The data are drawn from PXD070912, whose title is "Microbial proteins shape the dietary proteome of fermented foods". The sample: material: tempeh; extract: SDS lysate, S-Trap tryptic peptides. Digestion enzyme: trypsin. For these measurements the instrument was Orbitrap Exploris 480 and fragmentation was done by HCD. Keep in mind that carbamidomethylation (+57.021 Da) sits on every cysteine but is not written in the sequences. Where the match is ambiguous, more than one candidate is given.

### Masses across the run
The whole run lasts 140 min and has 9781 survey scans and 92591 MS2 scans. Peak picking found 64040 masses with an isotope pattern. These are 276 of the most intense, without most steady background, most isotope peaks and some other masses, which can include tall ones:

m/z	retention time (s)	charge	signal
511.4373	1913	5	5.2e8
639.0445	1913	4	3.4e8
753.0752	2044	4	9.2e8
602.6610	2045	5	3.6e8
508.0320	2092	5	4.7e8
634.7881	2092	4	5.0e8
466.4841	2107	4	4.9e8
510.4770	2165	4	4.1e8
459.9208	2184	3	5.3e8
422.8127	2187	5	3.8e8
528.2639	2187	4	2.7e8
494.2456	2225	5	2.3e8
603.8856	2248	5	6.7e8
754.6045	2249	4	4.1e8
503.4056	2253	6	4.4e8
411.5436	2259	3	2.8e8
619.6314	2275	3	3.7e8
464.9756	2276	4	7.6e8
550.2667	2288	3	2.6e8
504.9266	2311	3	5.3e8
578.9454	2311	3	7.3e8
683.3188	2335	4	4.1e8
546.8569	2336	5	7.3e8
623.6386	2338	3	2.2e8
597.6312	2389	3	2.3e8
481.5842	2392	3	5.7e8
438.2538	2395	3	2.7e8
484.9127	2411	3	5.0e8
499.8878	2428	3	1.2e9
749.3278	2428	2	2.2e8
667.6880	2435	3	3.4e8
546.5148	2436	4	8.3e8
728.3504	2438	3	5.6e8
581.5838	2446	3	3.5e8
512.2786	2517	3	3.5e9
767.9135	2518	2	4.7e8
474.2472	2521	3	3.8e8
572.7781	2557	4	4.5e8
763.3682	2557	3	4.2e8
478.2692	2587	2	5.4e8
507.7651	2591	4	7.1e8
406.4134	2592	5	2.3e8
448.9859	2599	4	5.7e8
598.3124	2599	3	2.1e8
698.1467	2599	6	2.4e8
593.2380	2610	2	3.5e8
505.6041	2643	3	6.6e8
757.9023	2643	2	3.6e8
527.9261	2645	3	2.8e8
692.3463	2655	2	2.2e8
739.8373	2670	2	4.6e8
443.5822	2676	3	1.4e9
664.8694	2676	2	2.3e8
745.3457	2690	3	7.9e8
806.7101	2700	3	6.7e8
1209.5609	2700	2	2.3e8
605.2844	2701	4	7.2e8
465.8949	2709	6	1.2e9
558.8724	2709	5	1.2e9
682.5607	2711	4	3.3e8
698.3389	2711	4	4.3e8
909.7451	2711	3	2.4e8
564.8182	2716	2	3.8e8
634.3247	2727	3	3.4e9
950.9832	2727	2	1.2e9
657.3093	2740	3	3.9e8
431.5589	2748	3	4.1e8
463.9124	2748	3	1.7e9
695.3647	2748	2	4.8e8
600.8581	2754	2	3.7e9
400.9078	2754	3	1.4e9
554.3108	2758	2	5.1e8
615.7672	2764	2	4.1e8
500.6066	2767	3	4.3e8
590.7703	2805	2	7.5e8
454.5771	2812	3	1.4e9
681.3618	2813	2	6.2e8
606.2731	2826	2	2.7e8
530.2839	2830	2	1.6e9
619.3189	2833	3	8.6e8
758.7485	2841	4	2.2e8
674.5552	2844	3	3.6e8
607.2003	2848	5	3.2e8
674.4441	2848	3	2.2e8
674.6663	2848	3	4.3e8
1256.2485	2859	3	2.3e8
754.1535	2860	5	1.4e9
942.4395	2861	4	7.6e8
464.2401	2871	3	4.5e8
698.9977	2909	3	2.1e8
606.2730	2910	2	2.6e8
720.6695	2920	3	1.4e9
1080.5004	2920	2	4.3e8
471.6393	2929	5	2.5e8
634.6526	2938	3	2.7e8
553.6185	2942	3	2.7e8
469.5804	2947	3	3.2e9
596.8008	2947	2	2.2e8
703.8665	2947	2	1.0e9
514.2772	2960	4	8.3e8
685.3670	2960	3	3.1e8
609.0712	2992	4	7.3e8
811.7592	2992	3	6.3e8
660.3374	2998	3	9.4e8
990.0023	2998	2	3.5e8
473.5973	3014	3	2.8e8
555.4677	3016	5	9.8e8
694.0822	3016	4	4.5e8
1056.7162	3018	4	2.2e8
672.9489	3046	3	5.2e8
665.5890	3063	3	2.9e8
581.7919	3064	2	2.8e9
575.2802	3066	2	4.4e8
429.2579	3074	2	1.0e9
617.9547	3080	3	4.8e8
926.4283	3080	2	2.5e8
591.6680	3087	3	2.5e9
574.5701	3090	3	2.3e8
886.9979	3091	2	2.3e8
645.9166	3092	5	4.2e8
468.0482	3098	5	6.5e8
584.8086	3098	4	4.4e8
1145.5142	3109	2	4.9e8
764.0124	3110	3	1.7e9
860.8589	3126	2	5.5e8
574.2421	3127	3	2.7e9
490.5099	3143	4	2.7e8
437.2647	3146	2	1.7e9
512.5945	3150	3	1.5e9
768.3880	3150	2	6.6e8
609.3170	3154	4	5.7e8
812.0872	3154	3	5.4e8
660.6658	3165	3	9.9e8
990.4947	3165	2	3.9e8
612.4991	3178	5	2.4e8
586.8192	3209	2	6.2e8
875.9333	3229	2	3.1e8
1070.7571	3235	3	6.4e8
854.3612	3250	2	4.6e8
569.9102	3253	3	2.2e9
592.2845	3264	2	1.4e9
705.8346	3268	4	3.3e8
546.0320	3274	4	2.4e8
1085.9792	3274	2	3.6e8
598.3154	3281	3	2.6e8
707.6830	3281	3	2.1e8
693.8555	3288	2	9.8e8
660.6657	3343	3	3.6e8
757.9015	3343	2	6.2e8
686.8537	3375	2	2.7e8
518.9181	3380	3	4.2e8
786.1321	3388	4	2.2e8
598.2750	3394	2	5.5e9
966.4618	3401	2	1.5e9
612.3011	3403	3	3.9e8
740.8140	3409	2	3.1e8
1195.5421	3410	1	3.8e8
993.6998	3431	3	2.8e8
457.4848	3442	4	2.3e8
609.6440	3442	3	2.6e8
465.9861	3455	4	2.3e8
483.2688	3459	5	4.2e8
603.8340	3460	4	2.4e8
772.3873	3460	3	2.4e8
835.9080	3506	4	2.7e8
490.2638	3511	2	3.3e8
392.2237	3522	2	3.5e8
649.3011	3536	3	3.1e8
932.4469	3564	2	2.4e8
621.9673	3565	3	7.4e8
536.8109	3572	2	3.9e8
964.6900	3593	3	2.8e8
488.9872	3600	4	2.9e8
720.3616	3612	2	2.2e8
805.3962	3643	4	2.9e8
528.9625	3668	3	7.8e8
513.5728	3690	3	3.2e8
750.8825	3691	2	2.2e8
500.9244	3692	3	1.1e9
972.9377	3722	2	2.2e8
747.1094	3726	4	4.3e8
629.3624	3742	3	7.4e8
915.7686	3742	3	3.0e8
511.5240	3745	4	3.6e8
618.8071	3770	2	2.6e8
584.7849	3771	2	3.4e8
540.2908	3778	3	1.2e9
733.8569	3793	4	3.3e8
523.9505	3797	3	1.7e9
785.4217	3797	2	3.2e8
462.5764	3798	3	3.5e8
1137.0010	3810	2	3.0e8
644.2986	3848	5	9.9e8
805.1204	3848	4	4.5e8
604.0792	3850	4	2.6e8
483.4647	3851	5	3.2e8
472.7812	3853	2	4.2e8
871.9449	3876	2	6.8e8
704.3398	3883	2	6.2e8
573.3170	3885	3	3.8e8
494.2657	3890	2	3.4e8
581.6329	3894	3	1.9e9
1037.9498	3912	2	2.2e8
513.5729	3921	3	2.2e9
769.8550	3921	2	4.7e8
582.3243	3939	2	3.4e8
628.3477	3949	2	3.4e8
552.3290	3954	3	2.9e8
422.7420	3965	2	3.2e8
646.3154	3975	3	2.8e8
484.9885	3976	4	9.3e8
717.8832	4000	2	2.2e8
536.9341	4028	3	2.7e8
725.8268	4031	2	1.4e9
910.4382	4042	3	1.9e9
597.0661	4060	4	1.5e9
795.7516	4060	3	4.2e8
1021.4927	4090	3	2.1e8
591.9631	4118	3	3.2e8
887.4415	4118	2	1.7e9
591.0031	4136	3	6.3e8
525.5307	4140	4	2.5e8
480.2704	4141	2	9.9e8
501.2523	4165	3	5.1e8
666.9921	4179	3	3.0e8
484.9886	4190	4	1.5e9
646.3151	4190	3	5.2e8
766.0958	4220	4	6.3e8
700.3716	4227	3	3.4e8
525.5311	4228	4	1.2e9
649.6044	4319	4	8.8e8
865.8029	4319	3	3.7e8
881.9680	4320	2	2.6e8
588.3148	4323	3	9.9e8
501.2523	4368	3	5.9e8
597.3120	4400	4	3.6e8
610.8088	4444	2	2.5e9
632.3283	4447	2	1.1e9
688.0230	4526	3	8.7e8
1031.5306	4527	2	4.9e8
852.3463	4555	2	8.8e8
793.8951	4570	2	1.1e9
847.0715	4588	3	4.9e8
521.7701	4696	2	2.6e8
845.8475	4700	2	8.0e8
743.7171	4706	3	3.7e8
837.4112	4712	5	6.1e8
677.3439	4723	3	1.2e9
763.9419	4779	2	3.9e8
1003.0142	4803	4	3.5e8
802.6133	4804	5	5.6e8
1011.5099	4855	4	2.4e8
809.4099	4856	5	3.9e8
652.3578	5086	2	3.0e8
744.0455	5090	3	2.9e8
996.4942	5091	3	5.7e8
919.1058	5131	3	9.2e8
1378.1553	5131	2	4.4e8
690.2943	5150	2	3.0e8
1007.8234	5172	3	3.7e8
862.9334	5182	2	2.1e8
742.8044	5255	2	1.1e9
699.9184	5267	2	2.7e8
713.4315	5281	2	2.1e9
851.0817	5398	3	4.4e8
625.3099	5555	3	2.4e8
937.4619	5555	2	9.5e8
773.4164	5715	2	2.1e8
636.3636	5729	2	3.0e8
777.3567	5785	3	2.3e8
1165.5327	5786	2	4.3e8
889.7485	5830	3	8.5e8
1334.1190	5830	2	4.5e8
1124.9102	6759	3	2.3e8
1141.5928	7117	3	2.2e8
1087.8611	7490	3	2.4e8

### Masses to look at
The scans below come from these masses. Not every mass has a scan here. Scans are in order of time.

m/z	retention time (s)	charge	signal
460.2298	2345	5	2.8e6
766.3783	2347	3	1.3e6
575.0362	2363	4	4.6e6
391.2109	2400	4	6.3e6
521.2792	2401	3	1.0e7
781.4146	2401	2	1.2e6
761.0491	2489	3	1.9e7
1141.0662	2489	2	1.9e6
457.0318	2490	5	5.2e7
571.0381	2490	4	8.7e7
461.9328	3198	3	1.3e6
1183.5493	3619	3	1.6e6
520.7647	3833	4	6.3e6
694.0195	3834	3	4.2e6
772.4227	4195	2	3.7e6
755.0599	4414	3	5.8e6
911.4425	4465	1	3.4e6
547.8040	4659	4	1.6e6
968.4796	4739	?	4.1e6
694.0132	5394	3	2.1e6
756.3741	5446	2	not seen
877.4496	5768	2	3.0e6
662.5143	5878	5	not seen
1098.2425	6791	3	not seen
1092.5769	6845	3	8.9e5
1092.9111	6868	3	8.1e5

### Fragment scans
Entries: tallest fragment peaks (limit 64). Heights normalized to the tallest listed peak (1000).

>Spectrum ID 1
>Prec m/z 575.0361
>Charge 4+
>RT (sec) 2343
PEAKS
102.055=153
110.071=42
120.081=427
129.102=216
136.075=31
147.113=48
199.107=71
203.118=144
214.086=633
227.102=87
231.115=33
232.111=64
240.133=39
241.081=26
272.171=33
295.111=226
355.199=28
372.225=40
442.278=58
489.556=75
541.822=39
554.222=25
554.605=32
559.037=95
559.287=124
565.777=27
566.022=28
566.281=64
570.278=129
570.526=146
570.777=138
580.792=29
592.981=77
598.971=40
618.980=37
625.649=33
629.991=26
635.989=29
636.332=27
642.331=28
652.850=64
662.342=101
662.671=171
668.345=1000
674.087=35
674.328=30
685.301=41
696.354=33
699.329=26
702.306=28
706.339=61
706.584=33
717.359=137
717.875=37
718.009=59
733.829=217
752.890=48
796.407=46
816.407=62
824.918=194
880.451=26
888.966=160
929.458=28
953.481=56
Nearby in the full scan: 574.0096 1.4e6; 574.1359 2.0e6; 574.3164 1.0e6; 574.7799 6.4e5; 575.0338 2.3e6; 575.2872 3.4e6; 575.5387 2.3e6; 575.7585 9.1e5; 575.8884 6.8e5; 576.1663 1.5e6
Suggested sequence: FM[Oxidation]PEKGSAEYEELRKNPQK
Assignment confidence: 0.99
Other possibilities: -
Labelled peaks:
147.11 y1
372.23 y3
442.28 y7^2+
652.85 y10^2+
752.89 y12^2+
796.41 y13^2+
824.92 y14^2+
888.97 y15^2+
592.98 y15^3+
953.48 y16^2+
635.99 y16^3+
668.35 y17^3+
295.11 b2
129.10 y1-H2O
355.20 y3-NH3
816.41 y14-NH3^2+
880.45 y15-NH3^2+
559.04 precursor-CH4SO^4+
570.53 precursor-H2O^4+
570.78 precursor-NH3^4+
199.11 int. PE-CO
227.10 int. PE
102.06 immonium E
120.08 immonium F
136.08 immonium Y
559.29 precursor-CH4SO^4+ M+1

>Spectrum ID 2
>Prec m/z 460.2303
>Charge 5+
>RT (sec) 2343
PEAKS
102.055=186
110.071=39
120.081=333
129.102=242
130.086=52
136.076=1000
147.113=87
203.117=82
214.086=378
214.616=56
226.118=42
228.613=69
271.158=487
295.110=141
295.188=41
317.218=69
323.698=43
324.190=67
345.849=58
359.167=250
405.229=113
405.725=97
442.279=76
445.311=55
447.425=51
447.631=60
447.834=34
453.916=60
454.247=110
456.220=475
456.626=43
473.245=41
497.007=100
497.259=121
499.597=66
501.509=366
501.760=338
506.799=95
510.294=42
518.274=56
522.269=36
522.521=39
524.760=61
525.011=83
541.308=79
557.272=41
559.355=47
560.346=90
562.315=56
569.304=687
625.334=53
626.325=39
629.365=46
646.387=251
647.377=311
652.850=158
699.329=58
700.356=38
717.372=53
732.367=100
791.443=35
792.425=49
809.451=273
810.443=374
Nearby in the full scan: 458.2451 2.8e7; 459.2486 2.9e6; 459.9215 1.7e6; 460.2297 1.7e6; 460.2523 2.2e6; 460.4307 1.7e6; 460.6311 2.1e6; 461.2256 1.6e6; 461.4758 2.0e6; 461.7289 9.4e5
Same neutral mass as scan 1, at another charge and at about the same time. The peaks in common include scan 1's b2, y1, y7^2+ and y10^2+.
Suggested sequence: FM[Oxidation]PEKGSAEYEELRKNPQK
Assignment confidence: 0.90
Other possibilities: -
Labelled peaks:
147.11 y1
442.28 y7^2+
295.19 y7^3+
506.80 y8^2+
652.85 y10^2+
717.37 y11^2+
295.11 b2
129.10 y1-H2O
130.09 y1-NH3
562.32 y9-H2O^2+
456.63 precursor-H2O^5+
102.06 immonium E
120.08 immonium F
136.08 immonium Y
Looks chimeric with: SRDPIYSNKLGK/3 at m/z 459.92, with y3 317.22, b3 359.17, y4 445.31, b4 456.22, y5 559.36, b5 569.30, y6 646.39, b6 732.37, y7 809.45

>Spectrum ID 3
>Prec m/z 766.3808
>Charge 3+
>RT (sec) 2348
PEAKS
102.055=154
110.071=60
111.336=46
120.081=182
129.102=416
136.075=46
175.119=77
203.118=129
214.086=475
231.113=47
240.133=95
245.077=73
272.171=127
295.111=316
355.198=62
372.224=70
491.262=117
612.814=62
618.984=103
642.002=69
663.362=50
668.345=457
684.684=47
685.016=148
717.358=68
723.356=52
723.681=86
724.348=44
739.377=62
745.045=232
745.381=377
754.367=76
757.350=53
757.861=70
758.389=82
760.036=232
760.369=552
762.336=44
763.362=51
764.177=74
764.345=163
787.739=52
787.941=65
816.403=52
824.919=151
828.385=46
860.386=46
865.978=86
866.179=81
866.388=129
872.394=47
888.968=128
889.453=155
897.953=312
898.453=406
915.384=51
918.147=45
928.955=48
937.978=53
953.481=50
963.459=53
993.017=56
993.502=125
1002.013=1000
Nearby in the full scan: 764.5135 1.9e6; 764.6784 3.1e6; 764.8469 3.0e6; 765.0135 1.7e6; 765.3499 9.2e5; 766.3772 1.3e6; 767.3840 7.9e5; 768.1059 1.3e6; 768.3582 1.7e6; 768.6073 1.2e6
Same neutral mass as scan 1, in a different charge state and at about the same time. The peaks in common include that scan's b2, y3, y14^2+, y15^2+, y16^2+ and y17^3+.
Suggested sequence: FM[Oxidation]PEKGSAEYEELRKNPQK
Assignment confidence: 0.90
Other possibilities: -
Labelled peaks:
372.22 y3
824.92 y14^2+
888.97 y15^2+
953.48 y16^2+
1002.01 y17^2+
668.35 y17^3+
717.36 y18^3+
295.11 b2
764.35 b13^2+
963.46 b16^2+
129.10 y1-H2O
355.20 y3-NH3
816.40 y14-NH3^2+
993.02 y17-H2O^2+
993.50 y17-NH3^2+
231.11 b2-CH4SO
745.05 precursor-CH4SO^3+
760.37 precursor-H2O^3+
102.06 immonium E
120.08 immonium F
136.08 immonium Y
745.38 precursor-CH4SO^3+ M+1

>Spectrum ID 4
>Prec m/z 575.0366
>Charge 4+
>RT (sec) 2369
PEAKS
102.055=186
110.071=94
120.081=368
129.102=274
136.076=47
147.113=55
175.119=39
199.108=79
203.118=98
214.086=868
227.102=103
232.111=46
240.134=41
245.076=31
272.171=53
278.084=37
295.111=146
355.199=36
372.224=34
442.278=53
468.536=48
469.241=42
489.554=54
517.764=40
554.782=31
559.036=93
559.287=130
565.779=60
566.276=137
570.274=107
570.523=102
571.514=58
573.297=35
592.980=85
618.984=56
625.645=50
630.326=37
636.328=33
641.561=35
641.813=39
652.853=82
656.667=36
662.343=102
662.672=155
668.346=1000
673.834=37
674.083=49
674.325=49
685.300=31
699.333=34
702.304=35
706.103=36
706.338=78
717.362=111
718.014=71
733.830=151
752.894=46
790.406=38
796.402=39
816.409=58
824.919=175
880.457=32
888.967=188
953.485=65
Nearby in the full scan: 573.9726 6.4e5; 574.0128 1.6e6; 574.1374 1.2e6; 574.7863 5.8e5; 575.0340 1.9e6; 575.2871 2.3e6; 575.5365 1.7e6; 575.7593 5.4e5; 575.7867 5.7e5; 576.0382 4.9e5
The same precursor as scan 1 and at about the same time. The peaks in common include that scan's y10^2+, y12^2+, y13^2+, y14^2+, y15^2+, y15^3+, y16^2+ and y17^3+.
Suggested sequence: FM[Oxidation]PEKGSAEYEELRKNPQK
Assignment confidence: 0.99
Other possibilities: -
Labelled peaks:
147.11 y1
372.22 y3
442.28 y7^2+
652.85 y10^2+
752.89 y12^2+
796.40 y13^2+
824.92 y14^2+
888.97 y15^2+
592.98 y15^3+
953.49 y16^2+
668.35 y17^3+
295.11 b2
129.10 y1-H2O
355.20 y3-NH3
469.24 y4-NH3
816.41 y14-NH3^2+
880.46 y15-NH3^2+
559.04 precursor-CH4SO^4+
199.11 int. PE-CO
227.10 int. PE
102.06 immonium E
120.08 immonium F
136.08 immonium Y
559.29 precursor-CH4SO^4+ M+1

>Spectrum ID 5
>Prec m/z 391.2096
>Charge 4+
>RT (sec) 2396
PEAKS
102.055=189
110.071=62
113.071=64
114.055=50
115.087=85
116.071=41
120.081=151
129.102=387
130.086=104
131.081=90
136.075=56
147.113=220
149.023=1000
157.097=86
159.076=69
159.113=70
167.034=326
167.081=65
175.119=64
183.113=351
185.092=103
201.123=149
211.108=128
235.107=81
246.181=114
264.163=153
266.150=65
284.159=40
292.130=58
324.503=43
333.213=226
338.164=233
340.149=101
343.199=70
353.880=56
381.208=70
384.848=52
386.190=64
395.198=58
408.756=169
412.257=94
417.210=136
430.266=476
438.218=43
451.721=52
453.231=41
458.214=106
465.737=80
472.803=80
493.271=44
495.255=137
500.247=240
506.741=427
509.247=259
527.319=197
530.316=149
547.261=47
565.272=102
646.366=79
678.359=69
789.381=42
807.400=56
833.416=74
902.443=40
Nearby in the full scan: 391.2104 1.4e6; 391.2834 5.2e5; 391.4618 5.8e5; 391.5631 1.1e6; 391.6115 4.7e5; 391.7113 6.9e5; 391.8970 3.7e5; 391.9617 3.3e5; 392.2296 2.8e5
Suggested sequence: EVELKHDPSPPSVK
Assignment confidence: 0.90
Other possibilities: -
Labelled peaks:
147.11 y1
246.18 y2
333.21 y3
430.27 y4
527.32 y5
264.16 y5^2+
129.10 y1-H2O
130.09 y1-NH3
412.26 y4-H2O
211.11 b2-H2O
340.15 b3-H2O
453.23 b4-H2O
833.42 b7-H2O
417.21 b7-H2O^2+
465.74 b8-H2O^2+
102.06 a1
201.12 a2
266.15 int. PSV-H2O
284.16 int. PSV
110.07 immonium H

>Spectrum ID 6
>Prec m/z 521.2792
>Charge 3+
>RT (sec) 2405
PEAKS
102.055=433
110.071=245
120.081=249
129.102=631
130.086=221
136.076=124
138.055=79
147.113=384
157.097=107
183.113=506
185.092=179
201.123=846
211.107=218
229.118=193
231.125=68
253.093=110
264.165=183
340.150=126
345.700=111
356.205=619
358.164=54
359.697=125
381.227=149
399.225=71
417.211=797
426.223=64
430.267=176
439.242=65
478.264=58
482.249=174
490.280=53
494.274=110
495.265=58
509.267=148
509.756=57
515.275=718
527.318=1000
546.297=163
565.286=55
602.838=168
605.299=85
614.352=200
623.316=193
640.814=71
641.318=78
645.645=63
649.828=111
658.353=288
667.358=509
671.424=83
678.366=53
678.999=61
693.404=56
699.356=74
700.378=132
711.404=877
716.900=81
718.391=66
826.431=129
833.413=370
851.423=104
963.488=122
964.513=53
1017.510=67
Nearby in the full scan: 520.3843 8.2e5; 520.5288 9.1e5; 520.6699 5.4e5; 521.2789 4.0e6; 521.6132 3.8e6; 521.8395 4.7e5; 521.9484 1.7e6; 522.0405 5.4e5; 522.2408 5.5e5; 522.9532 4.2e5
The same neutral mass as scan 5, at another charge and at about the same time. Shared peaks include scan 5's y1, y4, y5 and y5^2+.
Suggested sequence: EVELKHDPSPPSVK
Assignment confidence: 0.99
Other possibilities: -
Labelled peaks:
147.11 y1
430.27 y4
527.32 y5
264.17 y5^2+
614.35 y6
711.40 y7
356.21 y7^2+
826.43 y8
963.49 y9
482.25 y9^2+
546.30 y10^2+
602.84 y11^2+
667.36 y12^2+
716.90 y13^2+
478.26 y13^3+
229.12 b2
358.16 b3
851.42 b7
129.10 y1-H2O
130.09 y1-NH3
658.35 y12-H2O^2+
211.11 b2-H2O
340.15 b3-H2O
718.39 b6-H2O
359.70 b6-H2O^2+
833.41 b7-H2O
417.21 b7-H2O^2+
1017.51 b9-H2O
649.83 b12-H2O^2+
699.36 b13-H2O^2+
102.06 a1
201.12 a2
515.28 precursor-H2O^3+
157.10 int. PS-CO
185.09 int. PS
253.09 int. HD
494.27 int. LKHD
110.07 immonium H

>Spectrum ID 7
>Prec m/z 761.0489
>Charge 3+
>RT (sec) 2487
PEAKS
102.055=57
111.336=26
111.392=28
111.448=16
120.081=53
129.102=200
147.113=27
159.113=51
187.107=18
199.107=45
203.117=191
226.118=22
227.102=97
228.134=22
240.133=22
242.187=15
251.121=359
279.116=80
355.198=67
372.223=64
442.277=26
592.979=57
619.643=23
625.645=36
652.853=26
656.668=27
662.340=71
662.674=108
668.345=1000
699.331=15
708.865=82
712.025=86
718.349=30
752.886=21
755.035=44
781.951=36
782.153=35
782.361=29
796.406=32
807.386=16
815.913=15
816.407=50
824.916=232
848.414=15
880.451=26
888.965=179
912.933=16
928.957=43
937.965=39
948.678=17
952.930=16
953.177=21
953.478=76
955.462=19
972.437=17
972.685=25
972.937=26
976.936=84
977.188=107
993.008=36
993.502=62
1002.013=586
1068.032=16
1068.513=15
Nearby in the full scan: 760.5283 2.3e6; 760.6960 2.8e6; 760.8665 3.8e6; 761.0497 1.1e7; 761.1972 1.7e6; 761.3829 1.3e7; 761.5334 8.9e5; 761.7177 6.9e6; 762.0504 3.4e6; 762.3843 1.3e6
Against scan 2, the neutral mass is about 15.99 Da lighter. Recurring here: scan 2's y1, y7^2+ and y10^2+. Shifted by that mass: that scan's b2 to 279.12.
Suggested sequence: FMPEKGSAEYEELRKNPQK
Assignment confidence: 0.99
Other possibilities: -
Labelled peaks:
147.11 y1
372.22 y3
442.28 y7^2+
652.85 y10^2+
752.89 y12^2+
796.41 y13^2+
824.92 y14^2+
888.97 y15^2+
953.48 y16^2+
1002.01 y17^2+
668.35 y17^3+
712.03 y18^3+
279.12 b2
955.46 b16^2+
129.10 y1-H2O
355.20 y3-NH3
708.87 y11-NH3^2+
815.91 y14-H2O^2+
816.41 y14-NH3^2+
880.45 y15-NH3^2+
993.01 y17-H2O^2+
993.50 y17-NH3^2+
251.12 a2
199.11 int. PE-CO
226.12 int. PQ
227.10 int. PE
102.06 immonium E
120.08 immonium F

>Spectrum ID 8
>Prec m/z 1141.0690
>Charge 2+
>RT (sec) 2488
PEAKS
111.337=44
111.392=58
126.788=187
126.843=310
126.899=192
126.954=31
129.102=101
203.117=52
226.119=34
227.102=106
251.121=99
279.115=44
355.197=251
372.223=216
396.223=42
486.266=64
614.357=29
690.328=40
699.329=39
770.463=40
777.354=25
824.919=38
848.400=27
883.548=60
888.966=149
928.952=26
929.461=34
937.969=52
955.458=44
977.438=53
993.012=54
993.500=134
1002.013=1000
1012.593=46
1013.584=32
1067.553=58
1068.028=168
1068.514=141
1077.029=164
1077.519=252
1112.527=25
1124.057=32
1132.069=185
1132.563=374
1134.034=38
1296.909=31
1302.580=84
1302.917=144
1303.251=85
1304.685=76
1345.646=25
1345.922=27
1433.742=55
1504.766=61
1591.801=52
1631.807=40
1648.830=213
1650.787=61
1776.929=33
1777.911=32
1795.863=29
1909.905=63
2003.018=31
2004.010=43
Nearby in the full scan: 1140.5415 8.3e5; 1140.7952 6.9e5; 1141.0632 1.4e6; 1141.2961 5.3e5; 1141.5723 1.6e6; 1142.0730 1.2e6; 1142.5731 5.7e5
Same neutral mass as scan 7, at another charge and at about the same time. Shared peaks include that scan's b2, b16^2+, y3, y14^2+, y15^2+ and y17^2+.
Suggested sequence: FMPEKGSAEYEELRKNPQK
Assignment confidence: 0.99
Other possibilities: -
Labelled peaks:
372.22 y3
486.27 y4
614.36 y5
770.46 y6
883.55 y7
1012.59 y8
1304.69 y10
1433.74 y11
1504.77 y12
1591.80 y13
1648.83 y14
824.92 y14^2+
1776.93 y15
888.97 y15^2+
2003.02 y17
1002.01 y17^2+
279.12 b2
690.33 b6
777.35 b7
848.40 b8
977.44 b9
1795.86 b15
1909.91 b16
955.46 b16^2+
1068.03 b18^2+
129.10 y1-H2O
355.20 y3-NH3
1631.81 y14-NH3
993.01 y17-H2O^2+
993.50 y17-NH3^2+
251.12 a2
1132.07 precursor-H2O^2+
1132.56 precursor-NH3^2+
226.12 int. PQ
227.10 int. PE
2004.01 y17 M+1

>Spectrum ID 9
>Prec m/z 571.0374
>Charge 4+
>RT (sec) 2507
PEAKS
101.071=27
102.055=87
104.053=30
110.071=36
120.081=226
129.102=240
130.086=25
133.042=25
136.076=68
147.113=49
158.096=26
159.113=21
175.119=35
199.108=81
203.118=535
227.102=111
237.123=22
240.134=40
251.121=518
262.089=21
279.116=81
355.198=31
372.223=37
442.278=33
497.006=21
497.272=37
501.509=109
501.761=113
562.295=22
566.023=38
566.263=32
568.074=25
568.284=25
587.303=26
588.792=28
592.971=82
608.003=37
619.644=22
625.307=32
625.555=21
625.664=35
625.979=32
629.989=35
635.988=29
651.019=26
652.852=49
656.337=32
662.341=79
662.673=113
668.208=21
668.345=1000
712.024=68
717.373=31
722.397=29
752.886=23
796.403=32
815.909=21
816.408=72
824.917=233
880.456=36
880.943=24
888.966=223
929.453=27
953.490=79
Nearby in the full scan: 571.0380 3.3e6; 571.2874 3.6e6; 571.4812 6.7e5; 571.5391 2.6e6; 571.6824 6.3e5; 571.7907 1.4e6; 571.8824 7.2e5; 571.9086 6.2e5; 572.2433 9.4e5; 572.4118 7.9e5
The same neutral mass as scan 8, at another charge and at about the same time. Recurring here: that scan's b2, y3, y14^2+ and y15^2+.
Suggested sequence: FMPEKGSAEYEELRKNPQK
Assignment confidence: 0.99
Other possibilities: -
Labelled peaks:
147.11 y1
372.22 y3
442.28 y7^2+
652.85 y10^2+
717.37 y11^2+
752.89 y12^2+
796.40 y13^2+
824.92 y14^2+
888.97 y15^2+
953.49 y16^2+
635.99 y16^3+
668.35 y17^3+
501.51 y17^4+
712.02 y18^3+
279.12 b2
129.10 y1-H2O
130.09 y1-NH3
355.20 y3-NH3
815.91 y14-H2O^2+
816.41 y14-NH3^2+
880.46 y15-NH3^2+
251.12 a2
199.11 int. PE-CO
227.10 int. PE
101.07 immonium Q
102.06 immonium E
104.05 immonium M
120.08 immonium F
136.08 immonium Y
501.76 y17^4+ M+1

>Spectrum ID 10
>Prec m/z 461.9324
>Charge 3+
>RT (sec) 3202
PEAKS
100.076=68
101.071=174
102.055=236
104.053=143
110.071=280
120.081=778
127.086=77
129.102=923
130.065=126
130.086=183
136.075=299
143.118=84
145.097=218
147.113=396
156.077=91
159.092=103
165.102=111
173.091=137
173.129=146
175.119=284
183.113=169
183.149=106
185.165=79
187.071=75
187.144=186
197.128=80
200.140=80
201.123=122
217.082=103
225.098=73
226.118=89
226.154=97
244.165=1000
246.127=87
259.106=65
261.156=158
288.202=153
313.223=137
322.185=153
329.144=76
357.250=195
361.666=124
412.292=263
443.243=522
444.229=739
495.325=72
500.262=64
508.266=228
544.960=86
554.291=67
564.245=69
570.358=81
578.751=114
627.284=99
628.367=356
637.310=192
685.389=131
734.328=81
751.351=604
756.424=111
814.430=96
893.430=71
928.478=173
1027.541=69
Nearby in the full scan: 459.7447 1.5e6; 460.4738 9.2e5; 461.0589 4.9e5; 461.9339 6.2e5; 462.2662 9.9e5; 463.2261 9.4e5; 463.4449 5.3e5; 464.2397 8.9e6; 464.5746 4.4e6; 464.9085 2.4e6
Suggested sequence: KALVTDADNVIPK
Assignment confidence: 0.99
Other possibilities: -
Labelled peaks:
147.11 y1
244.17 y2
357.25 y3
570.36 y5
685.39 y6
756.42 y7
200.14 b2
313.22 b3
412.29 b4
628.37 b6
814.43 b8
928.48 b9
1027.54 b10
129.10 y1-H2O
130.09 y1-NH3
226.15 y2-H2O
183.11 b2-NH3
495.33 b5-H2O
329.14 int. DNV

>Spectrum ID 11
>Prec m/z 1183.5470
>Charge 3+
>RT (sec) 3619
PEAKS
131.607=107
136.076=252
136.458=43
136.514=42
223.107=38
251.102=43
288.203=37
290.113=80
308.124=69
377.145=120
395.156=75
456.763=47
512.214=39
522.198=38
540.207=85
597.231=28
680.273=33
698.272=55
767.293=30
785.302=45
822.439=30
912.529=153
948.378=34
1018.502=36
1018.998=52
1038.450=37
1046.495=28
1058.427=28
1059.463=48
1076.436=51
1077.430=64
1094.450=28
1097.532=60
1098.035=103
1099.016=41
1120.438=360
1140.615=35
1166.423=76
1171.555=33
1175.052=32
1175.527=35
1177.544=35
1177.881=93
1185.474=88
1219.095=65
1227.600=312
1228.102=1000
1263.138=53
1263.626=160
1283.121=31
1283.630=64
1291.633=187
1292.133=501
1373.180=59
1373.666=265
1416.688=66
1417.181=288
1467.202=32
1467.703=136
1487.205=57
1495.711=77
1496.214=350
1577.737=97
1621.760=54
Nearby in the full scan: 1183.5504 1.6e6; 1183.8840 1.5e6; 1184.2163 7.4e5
Suggested sequence: GSYSYGTSYGAPYGTTYETN[Deamidated]SSINNPPSRQTVK
Assignment confidence: 0.65
Other possibilities: GSYSYGTSYGAPYGTTYETNSSINN[Deamidated]PPSRQTVK (prob. 0.05)
Labelled peaks (first sequence):
912.53 y8
456.76 y8^2+
1140.62 y10
1019.00 y18^2+
1098.04 y20^2+
1228.10 y22^2+
1263.63 y23^2+
1292.13 y24^2+
1373.67 y25^2+
1417.18 y26^2+
1467.70 y27^2+
1496.21 y28^2+
1577.74 y29^2+
308.12 b3
395.16 b4
1094.45 b11
1219.10 y22-H2O^2+
1283.12 y24-H2O^2+
1283.63 y24-NH3^2+
1487.21 y28-H2O^2+
290.11 b3-H2O
377.15 b4-H2O
540.21 b5-H2O
597.23 b6-H2O
698.27 b7-H2O
785.30 b8-H2O
948.38 b9-H2O
1076.44 b11-H2O
1177.54 precursor-H2O^3+
1177.88 precursor-NH3^3+
223.11 int. SY-CO
251.10 int. SY
136.08 immonium Y
1077.43 b11-H2O M+1

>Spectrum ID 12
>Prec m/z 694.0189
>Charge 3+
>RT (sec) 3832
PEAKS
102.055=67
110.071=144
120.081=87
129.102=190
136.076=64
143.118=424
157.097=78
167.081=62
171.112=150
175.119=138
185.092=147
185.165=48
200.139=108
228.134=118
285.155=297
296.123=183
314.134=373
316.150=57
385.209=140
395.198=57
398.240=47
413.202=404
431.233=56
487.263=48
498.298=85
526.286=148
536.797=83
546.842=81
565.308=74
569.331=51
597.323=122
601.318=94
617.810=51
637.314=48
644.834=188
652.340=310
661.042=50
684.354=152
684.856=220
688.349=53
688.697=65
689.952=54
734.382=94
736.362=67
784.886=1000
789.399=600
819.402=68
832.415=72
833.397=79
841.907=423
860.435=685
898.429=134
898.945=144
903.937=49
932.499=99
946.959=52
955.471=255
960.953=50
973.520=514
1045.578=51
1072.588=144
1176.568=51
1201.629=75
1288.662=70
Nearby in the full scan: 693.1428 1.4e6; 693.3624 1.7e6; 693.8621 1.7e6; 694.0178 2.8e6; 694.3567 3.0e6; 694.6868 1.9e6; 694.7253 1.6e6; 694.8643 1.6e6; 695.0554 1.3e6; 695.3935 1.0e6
Suggested sequence: GINLNPCEHIMEKIQAGR
Assignment confidence: 0.99
Other possibilities: -
Labelled peaks:
175.12 y1
431.23 y4
932.50 y8
1045.58 y9
736.36 y12^2+
784.89 y13^2+
841.91 y14^2+
955.47 y16^2+
637.31 y16^3+
171.11 b2
285.16 b3
398.24 b4
833.40 y14-NH3^2+
946.96 y16-NH3^2+
143.12 a2
688.35 precursor-NH3^3+
102.06 immonium E
110.07 immonium H

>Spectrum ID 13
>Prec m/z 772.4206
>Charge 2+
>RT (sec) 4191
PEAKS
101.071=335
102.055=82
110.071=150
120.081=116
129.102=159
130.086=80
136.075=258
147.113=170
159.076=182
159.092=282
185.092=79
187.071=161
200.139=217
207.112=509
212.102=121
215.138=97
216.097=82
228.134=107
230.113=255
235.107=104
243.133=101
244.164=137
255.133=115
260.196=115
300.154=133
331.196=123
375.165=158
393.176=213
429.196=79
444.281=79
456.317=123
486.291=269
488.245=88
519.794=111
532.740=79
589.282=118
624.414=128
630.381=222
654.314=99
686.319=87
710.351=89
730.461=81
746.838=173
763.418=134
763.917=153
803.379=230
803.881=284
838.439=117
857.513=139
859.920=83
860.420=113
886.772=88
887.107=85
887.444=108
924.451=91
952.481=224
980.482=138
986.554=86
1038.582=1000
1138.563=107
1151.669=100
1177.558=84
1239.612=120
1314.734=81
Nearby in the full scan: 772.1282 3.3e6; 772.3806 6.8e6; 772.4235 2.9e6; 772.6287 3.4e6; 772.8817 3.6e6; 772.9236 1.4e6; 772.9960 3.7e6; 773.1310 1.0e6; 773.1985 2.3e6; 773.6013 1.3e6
Suggested sequence: QTYLPSETPAPLVK
Assignment confidence: 0.90
Other possibilities: -
Labelled peaks:
147.11 y1
456.32 y4
1038.58 y10
519.79 y10^2+
1151.67 y11
1314.73 y12
230.11 b2
393.18 b3
129.10 y1-H2O
130.09 y1-NH3
212.10 b2-H2O
375.17 b3-H2O
488.25 b4-H2O
101.07 a1
763.42 precursor-H2O^2+
102.06 immonium E
136.08 immonium Y
763.92 precursor-H2O^2+ M+1

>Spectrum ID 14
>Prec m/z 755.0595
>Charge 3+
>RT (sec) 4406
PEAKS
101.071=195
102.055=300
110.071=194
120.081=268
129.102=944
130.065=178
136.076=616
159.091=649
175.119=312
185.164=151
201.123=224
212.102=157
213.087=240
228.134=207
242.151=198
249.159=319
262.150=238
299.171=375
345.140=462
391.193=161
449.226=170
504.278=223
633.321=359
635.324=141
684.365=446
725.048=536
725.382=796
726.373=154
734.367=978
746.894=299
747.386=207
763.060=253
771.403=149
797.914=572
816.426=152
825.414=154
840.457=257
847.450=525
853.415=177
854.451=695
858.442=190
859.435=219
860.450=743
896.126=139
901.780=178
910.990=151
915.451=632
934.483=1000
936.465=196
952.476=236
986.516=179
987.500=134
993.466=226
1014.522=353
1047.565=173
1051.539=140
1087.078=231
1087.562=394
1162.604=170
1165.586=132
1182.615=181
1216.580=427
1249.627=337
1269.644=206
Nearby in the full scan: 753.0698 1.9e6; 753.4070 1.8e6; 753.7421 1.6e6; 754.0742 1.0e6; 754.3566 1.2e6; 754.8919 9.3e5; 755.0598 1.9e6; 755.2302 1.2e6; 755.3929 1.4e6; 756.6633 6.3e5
Suggested sequence: LRDEAVSSGVSDLSLTEIESR
Assignment confidence: 0.90
Other possibilities: -
Labelled peaks:
175.12 y1
262.15 y2
391.19 y3
504.28 y4
633.32 y5
734.37 y6
847.45 y7
934.48 y8
1047.57 y9
1162.60 y10
1249.63 y11
684.37 b6
771.40 b7
915.45 b9
1014.52 b10
1216.58 b12
449.23 b9-H2O^2+
102.06 immonium E

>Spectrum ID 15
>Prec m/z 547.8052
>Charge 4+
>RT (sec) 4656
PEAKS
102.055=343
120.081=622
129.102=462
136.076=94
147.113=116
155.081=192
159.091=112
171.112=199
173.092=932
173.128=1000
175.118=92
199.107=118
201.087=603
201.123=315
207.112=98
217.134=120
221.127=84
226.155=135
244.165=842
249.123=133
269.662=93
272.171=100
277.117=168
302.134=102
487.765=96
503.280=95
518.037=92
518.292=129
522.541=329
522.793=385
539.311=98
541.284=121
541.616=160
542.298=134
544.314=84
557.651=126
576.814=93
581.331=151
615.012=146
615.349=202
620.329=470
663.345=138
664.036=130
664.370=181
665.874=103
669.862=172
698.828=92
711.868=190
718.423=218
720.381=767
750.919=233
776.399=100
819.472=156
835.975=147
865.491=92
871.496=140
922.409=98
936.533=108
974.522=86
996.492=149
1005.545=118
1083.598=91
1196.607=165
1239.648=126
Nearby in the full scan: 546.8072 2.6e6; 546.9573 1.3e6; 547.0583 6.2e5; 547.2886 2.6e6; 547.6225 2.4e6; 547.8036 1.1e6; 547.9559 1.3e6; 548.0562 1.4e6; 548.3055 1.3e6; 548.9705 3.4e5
Suggested sequence: TPFTAGLGLDKIGVETDKIGR
Assignment confidence: 0.90
Other possibilities: -
Labelled peaks:
175.12 y1
974.52 y9
487.77 y9^2+
544.31 y10^2+
665.87 y12^2+
750.92 y14^2+
835.98 y16^2+
557.65 y16^3+
871.50 y17^2+
581.33 y17^3+
615.01 y18^3+
664.04 y19^3+
522.54 y20^4+
199.11 b2
542.30 b11-H2O^2+
171.11 a2
102.06 immonium E
120.08 immonium F
522.79 y20^4+ M+1
615.35 y18^3+ M+1
664.37 y19^3+ M+1

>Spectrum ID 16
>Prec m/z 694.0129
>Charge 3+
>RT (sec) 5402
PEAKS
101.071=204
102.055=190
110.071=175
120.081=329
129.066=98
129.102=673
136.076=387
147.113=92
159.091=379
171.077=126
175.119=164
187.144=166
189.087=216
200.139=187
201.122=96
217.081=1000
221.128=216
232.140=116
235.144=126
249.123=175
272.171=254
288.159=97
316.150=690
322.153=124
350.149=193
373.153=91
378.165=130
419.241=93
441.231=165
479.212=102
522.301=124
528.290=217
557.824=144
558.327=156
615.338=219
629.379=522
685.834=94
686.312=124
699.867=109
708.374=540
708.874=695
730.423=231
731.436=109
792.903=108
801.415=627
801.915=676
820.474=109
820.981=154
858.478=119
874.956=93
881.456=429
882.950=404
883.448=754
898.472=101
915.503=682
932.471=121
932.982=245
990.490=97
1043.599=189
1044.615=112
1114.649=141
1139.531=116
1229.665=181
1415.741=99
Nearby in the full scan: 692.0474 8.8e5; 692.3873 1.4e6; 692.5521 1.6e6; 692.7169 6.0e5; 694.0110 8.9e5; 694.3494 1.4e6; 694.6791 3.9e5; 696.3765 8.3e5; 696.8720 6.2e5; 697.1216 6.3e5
Suggested sequence: TDVYWWDAKGQTPLFPR
Assignment confidence: 0.99
Other possibilities: -
Labelled peaks:
175.12 y1
272.17 y2
419.24 y3
629.38 y5
730.42 y6
858.48 y7
915.50 y8
1043.60 y9
522.30 y9^2+
1114.65 y10
557.82 y10^2+
1229.67 y11
615.34 y11^2+
1415.74 y12
708.37 y12^2+
801.42 y13^2+
882.95 y14^2+
932.47 y15^2+
217.08 b2
316.15 b3
479.21 b4
898.47 y8-NH3
699.87 y12-NH3^2+
792.90 y13-NH3^2+
189.09 a2
288.16 a3
200.14 int. AK
322.15 int. YW-CO
350.15 int. YW
373.15 int. WDA
378.17 int. DVY
101.07 immonium Q
120.08 immonium F
136.08 immonium Y
159.09 immonium W
558.33 y10^2+ M+1
708.87 y12^2+ M+1
801.92 y13^2+ M+1
883.45 y14^2+ M+1

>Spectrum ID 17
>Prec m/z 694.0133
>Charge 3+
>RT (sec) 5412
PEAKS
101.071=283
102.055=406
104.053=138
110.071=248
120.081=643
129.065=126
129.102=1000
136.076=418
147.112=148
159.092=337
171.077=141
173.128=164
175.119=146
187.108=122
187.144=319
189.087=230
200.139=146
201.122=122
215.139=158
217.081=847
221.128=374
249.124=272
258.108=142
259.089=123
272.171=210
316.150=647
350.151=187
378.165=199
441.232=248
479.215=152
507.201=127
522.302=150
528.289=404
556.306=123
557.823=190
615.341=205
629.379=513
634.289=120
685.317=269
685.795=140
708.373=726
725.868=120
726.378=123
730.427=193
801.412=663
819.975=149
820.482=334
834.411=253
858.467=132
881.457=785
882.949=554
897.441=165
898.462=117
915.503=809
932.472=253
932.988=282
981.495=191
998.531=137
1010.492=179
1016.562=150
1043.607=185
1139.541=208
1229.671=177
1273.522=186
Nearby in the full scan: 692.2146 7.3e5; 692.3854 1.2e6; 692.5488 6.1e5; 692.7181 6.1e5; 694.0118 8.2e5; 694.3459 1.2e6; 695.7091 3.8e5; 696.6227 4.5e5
The same precursor as scan 16 and at about the same time. The peaks in common include scan 16's y9^2+, y10^2+, y11, y11^2+, y12^2+, y13^2+, y14^2+ and y15^2+.
Suggested sequence: TDVYWWDAKGQTPLFPR
Assignment confidence: 0.99
Other possibilities: -
Labelled peaks:
175.12 y1
272.17 y2
629.38 y5
730.43 y6
858.47 y7
915.50 y8
1043.61 y9
522.30 y9^2+
557.82 y10^2+
1229.67 y11
615.34 y11^2+
708.37 y12^2+
801.41 y13^2+
882.95 y14^2+
932.47 y15^2+
217.08 b2
316.15 b3
479.22 b4
898.46 y8-NH3
981.50 y16-NH3^2+
189.09 a2
200.14 int. AK
350.15 int. YW
378.17 int. DVY
101.07 immonium Q
120.08 immonium F
136.08 immonium Y
159.09 immonium W

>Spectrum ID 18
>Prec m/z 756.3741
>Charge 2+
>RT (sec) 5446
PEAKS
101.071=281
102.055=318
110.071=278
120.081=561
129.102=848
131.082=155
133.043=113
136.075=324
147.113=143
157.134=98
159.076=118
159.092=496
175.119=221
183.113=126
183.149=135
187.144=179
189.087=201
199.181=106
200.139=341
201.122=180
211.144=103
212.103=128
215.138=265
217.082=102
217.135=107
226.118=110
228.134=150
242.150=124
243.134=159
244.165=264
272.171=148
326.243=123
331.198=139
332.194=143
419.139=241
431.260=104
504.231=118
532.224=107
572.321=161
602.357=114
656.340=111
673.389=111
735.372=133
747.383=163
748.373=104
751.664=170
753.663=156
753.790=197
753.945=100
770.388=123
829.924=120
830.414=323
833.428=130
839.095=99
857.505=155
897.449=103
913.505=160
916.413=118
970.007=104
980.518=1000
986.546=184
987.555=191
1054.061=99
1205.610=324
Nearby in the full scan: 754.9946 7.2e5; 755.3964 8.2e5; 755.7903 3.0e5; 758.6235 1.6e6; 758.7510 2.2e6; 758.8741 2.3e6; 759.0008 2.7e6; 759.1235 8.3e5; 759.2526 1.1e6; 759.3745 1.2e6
Suggested sequence: STDDLPLNFGFTGK
Assignment confidence: 0.85
Other possibilities: -
Labelled peaks:
147.11 y1
656.34 y6
770.39 y7
980.52 y9
189.09 b2
419.14 b4
532.22 b5
129.10 y1-H2O
504.23 a5
120.08 immonium F

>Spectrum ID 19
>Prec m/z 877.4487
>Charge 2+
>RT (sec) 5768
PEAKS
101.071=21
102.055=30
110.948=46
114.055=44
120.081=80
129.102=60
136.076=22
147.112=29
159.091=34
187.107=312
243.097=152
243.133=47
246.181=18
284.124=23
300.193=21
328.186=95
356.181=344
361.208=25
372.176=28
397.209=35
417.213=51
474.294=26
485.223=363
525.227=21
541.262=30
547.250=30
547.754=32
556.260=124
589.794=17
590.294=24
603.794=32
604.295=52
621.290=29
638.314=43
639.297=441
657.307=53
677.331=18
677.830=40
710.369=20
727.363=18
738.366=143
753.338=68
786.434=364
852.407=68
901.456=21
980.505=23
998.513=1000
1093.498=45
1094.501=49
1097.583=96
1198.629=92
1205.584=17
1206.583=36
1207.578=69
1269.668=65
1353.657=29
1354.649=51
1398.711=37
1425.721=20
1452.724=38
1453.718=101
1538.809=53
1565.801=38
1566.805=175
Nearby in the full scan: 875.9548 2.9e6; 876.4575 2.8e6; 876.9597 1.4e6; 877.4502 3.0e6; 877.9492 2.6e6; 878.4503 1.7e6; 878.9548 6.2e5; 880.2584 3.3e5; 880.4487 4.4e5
Suggested sequence: [Acetyl]-AEIEATVPDPSQIDVK
Assignment confidence: 0.99
Other possibilities: -
Labelled peaks:
147.11 y1
246.18 y2
361.21 y3
474.29 y4
786.43 y7
901.46 y8
998.51 y9
1097.58 y10
1198.63 y11
1269.67 y12
1398.71 y13
114.06 b1
243.10 b2
356.18 b3
485.22 b4
556.26 b5
657.31 b6
129.10 y1-H2O
980.51 y9-H2O
639.30 b6-H2O
738.37 b7-H2O
328.19 a3
243.13 int. EI
372.18 int. EIE
525.23 int. PDPSQ
541.26 int. PSQID
638.31 int. PDPSQI
101.07 immonium Q
102.06 immonium E

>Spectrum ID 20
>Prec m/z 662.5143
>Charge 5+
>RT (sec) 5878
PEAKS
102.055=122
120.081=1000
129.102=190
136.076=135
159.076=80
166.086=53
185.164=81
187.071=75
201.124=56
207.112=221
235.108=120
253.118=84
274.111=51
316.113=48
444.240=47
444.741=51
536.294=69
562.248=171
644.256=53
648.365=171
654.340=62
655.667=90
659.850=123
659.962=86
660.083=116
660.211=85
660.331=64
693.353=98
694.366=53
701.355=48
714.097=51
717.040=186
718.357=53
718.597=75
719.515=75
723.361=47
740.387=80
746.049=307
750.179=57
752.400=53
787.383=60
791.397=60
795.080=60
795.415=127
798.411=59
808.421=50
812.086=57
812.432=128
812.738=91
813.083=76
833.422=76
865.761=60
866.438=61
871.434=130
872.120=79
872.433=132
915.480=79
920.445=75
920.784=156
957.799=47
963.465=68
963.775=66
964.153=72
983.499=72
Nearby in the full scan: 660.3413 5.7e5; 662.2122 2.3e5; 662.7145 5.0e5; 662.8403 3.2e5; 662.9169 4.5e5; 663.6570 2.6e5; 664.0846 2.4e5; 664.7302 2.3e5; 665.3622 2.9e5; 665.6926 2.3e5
Suggested sequence: FSGEEFDNFSALAEKLRSDYDFGHTLNAK
Assignment confidence: 0.90
Other possibilities: -
Labelled peaks:
444.24 y8^2+
655.67 y17^3+
693.35 y18^3+
717.04 y19^3+
746.05 y20^3+
795.08 y21^3+
871.43 y23^3+
920.45 y24^3+
963.47 y25^3+
235.11 b2
129.10 y1-H2O
201.12 y2-NH3
207.11 a2
316.11 int. GEE
102.06 immonium E
120.08 immonium F
136.08 immonium Y
444.74 y8^2+ M+1
795.42 y21^3+ M+1
920.78 y24^3+ M+1

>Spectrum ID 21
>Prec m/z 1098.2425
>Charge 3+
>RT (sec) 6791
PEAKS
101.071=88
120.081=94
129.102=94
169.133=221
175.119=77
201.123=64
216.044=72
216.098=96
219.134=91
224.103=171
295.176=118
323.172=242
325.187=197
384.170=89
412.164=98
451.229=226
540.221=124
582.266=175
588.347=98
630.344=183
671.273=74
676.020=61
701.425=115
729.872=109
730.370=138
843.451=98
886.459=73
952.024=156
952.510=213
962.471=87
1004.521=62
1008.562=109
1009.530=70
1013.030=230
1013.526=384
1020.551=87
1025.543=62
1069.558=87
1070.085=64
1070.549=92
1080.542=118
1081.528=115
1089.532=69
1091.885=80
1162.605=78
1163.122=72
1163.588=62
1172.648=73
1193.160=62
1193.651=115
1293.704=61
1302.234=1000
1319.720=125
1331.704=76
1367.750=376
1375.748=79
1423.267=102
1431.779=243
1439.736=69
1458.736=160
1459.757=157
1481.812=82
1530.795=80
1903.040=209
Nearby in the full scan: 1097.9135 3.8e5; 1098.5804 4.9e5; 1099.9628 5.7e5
Suggested sequence: CGP[Oxidation]VQMPYTLLLPSSKEGLTFRGIPNSISI at M+1
Assignment confidence: 0.50
Other possibilities: CGPVQM[Oxidation]PYTLLLPSSKEGLTFRGIPNSISI at M+1 (prob. 0.05)
Labelled peaks (first sequence):
219.13 y2
630.34 y6
1903.04 y18
952.02 y18^2+
1008.56 y19^2+
1302.23 y24^2+
1367.75 y25^2+
1431.78 y26^2+
1331.70 b24^2+
201.12 y2-H2O
1293.70 y24-NH3^2+
1423.27 y26-NH3^2+
412.16 b4-H2O
540.22 b5-H2O
671.27 b6-H2O
886.46 b16-NH3^2+
325.19 int. IPN
701.43 int. PYTLLL
101.07 immonium Q
120.08 immonium F

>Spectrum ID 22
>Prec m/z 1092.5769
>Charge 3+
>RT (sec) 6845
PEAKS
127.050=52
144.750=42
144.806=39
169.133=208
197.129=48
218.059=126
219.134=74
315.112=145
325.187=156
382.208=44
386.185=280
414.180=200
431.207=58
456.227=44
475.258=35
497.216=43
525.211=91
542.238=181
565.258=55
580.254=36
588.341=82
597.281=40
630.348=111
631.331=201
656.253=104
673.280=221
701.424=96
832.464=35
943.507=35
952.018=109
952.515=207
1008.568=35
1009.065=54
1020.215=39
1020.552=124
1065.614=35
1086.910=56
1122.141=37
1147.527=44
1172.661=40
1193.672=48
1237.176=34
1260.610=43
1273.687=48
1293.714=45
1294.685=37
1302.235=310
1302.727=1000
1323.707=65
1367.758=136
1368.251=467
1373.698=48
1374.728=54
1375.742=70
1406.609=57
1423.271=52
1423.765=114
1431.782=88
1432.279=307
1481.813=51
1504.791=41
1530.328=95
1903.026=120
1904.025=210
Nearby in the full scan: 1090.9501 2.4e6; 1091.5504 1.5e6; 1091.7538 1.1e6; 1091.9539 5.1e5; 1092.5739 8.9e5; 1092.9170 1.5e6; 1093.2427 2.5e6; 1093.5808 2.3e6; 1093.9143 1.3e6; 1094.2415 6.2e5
Suggested sequence: CGPVQMPYTLLLPSSKEGLTFRGIPNSISI
Assignment confidence: 0.90
Other possibilities: -
Labelled peaks:
219.13 y2
630.35 y6
1903.03 y18
952.02 y18^2+
1008.57 y19^2+
1302.24 y24^2+
1367.76 y25^2+
1431.78 y26^2+
218.06 b2
315.11 b3
414.18 b4
542.24 b5
673.28 b6
1147.53 b10
1260.61 b11
1373.70 b12
943.51 y18-NH3^2+
1293.71 y24-NH3^2+
1423.27 y26-NH3^2+
525.21 b5-NH3
656.25 b6-NH3
386.19 a4
1086.91 precursor-NH3^3+
325.19 int. PVQ
382.21 int. GPVQ
456.23 int. PVQM
475.26 int. PYTL
588.34 int. PYTLL
701.42 int. PYTLLL
952.52 y18^2+ M+1
1009.07 y19^2+ M+1
1423.77 y26-NH3^2+ M+1
1904.03 y18 M+1

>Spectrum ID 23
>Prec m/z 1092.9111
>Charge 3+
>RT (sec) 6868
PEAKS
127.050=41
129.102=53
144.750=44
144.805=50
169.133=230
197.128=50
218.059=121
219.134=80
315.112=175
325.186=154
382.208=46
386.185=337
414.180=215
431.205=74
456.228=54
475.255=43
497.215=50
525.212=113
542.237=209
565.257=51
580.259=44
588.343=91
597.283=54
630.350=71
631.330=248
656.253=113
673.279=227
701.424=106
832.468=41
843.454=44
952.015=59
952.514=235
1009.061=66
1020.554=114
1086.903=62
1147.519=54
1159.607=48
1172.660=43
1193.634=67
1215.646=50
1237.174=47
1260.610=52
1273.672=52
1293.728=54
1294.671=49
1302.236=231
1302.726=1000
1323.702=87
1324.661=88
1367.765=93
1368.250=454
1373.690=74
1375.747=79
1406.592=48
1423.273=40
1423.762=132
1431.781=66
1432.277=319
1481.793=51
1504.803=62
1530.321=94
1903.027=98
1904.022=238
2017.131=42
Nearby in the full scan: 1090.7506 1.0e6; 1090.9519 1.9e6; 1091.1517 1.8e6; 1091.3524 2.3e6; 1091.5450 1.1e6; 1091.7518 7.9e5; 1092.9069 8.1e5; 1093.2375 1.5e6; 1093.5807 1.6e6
Against scan 22, this peptide measures about 1.00 Da heavier. The peaks in common include scan 22's b3, b4, b5, b6, b10, b11, b12 and y2. Shifted by that mass, divided by the ion's charge: scan 22's y18 to 1904.02, y18^2+ to 952.51, y19^2+ to 1009.06, y24^2+ to 1302.73, y25^2+ to 1368.25.
Suggested sequence: CGPVQMPYTLLLPSSKEGLTFRGIPN[Deamidated]SISI
Assignment confidence: 0.85
Other possibilities: -
Labelled peaks:
219.13 y2
631.33 y6
1375.75 y13
1504.80 y14
1904.02 y18
952.51 y18^2+
2017.13 y19
1009.06 y19^2+
1172.66 y22^2+
1302.73 y24^2+
1368.25 y25^2+
1432.28 y26^2+
1481.79 y27^2+
1530.32 y28^2+
1020.55 y28^3+
218.06 b2
315.11 b3
414.18 b4
542.24 b5
673.28 b6
1147.52 b10
1260.61 b11
1373.69 b12
1323.70 b24^2+
1293.73 y24-H2O^2+
1423.27 y26-H2O^2+
1423.76 y26-NH3^2+
525.21 b5-NH3
656.25 b6-NH3
386.19 a4
1086.90 precursor-H2O^3+
169.13 int. PV-CO
197.13 int. PV
325.19 int. PVQ
382.21 int. GPVQ
456.23 int. PVQM
475.26 int. PYTL
588.34 int. PYTLL
701.42 int. PYTLLL

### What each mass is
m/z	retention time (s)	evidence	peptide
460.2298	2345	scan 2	FM[Oxidation]PEKGSAEYEELRKNPQK
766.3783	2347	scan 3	FM[Oxidation]PEKGSAEYEELRKNPQK
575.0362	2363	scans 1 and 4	FM[Oxidation]PEKGSAEYEELRKNPQK
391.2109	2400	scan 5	EVELKHDPSPPSVK
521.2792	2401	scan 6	EVELKHDPSPPSVK
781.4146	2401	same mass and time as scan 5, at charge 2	EVELKHDPSPPSVK
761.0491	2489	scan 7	FMPEKGSAEYEELRKNPQK
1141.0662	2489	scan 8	FMPEKGSAEYEELRKNPQK
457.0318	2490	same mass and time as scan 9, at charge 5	FMPEKGSAEYEELRKNPQK
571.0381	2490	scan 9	FMPEKGSAEYEELRKNPQK
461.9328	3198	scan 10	KALVTDADNVIPK
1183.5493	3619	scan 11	GSYSYGTSYGAPYGTTYETN[Deamidated]SSINNPPSRQTVK (uncertain)
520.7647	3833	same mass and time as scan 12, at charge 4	GINLNPCEHIMEKIQAGR
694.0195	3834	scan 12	GINLNPCEHIMEKIQAGR
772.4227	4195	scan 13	QTYLPSETPAPLVK
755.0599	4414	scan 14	LRDEAVSSGVSDLSLTEIESR
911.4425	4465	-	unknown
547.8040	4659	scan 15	TPFTAGLGLDKIGVETDKIGR
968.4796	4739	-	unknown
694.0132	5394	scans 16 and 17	TDVYWWDAKGQTPLFPR
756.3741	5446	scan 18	STDDLPLNFGFTGK
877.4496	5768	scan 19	[Acetyl]-AEIEATVPDPSQIDVK
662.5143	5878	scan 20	FSGEEFDNFSALAEKLRSDYDFGHTLNAK
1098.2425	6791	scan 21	CGP[Oxidation]VQMPYTLLLPSSKEGLTFRGIPNSISI at M+1 (uncertain)
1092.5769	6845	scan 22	CGPVQMPYTLLLPSSKEGLTFRGIPNSISI
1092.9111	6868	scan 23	CGPVQMPYTLLLPSSKEGLTFRGIPN[Deamidated]SISI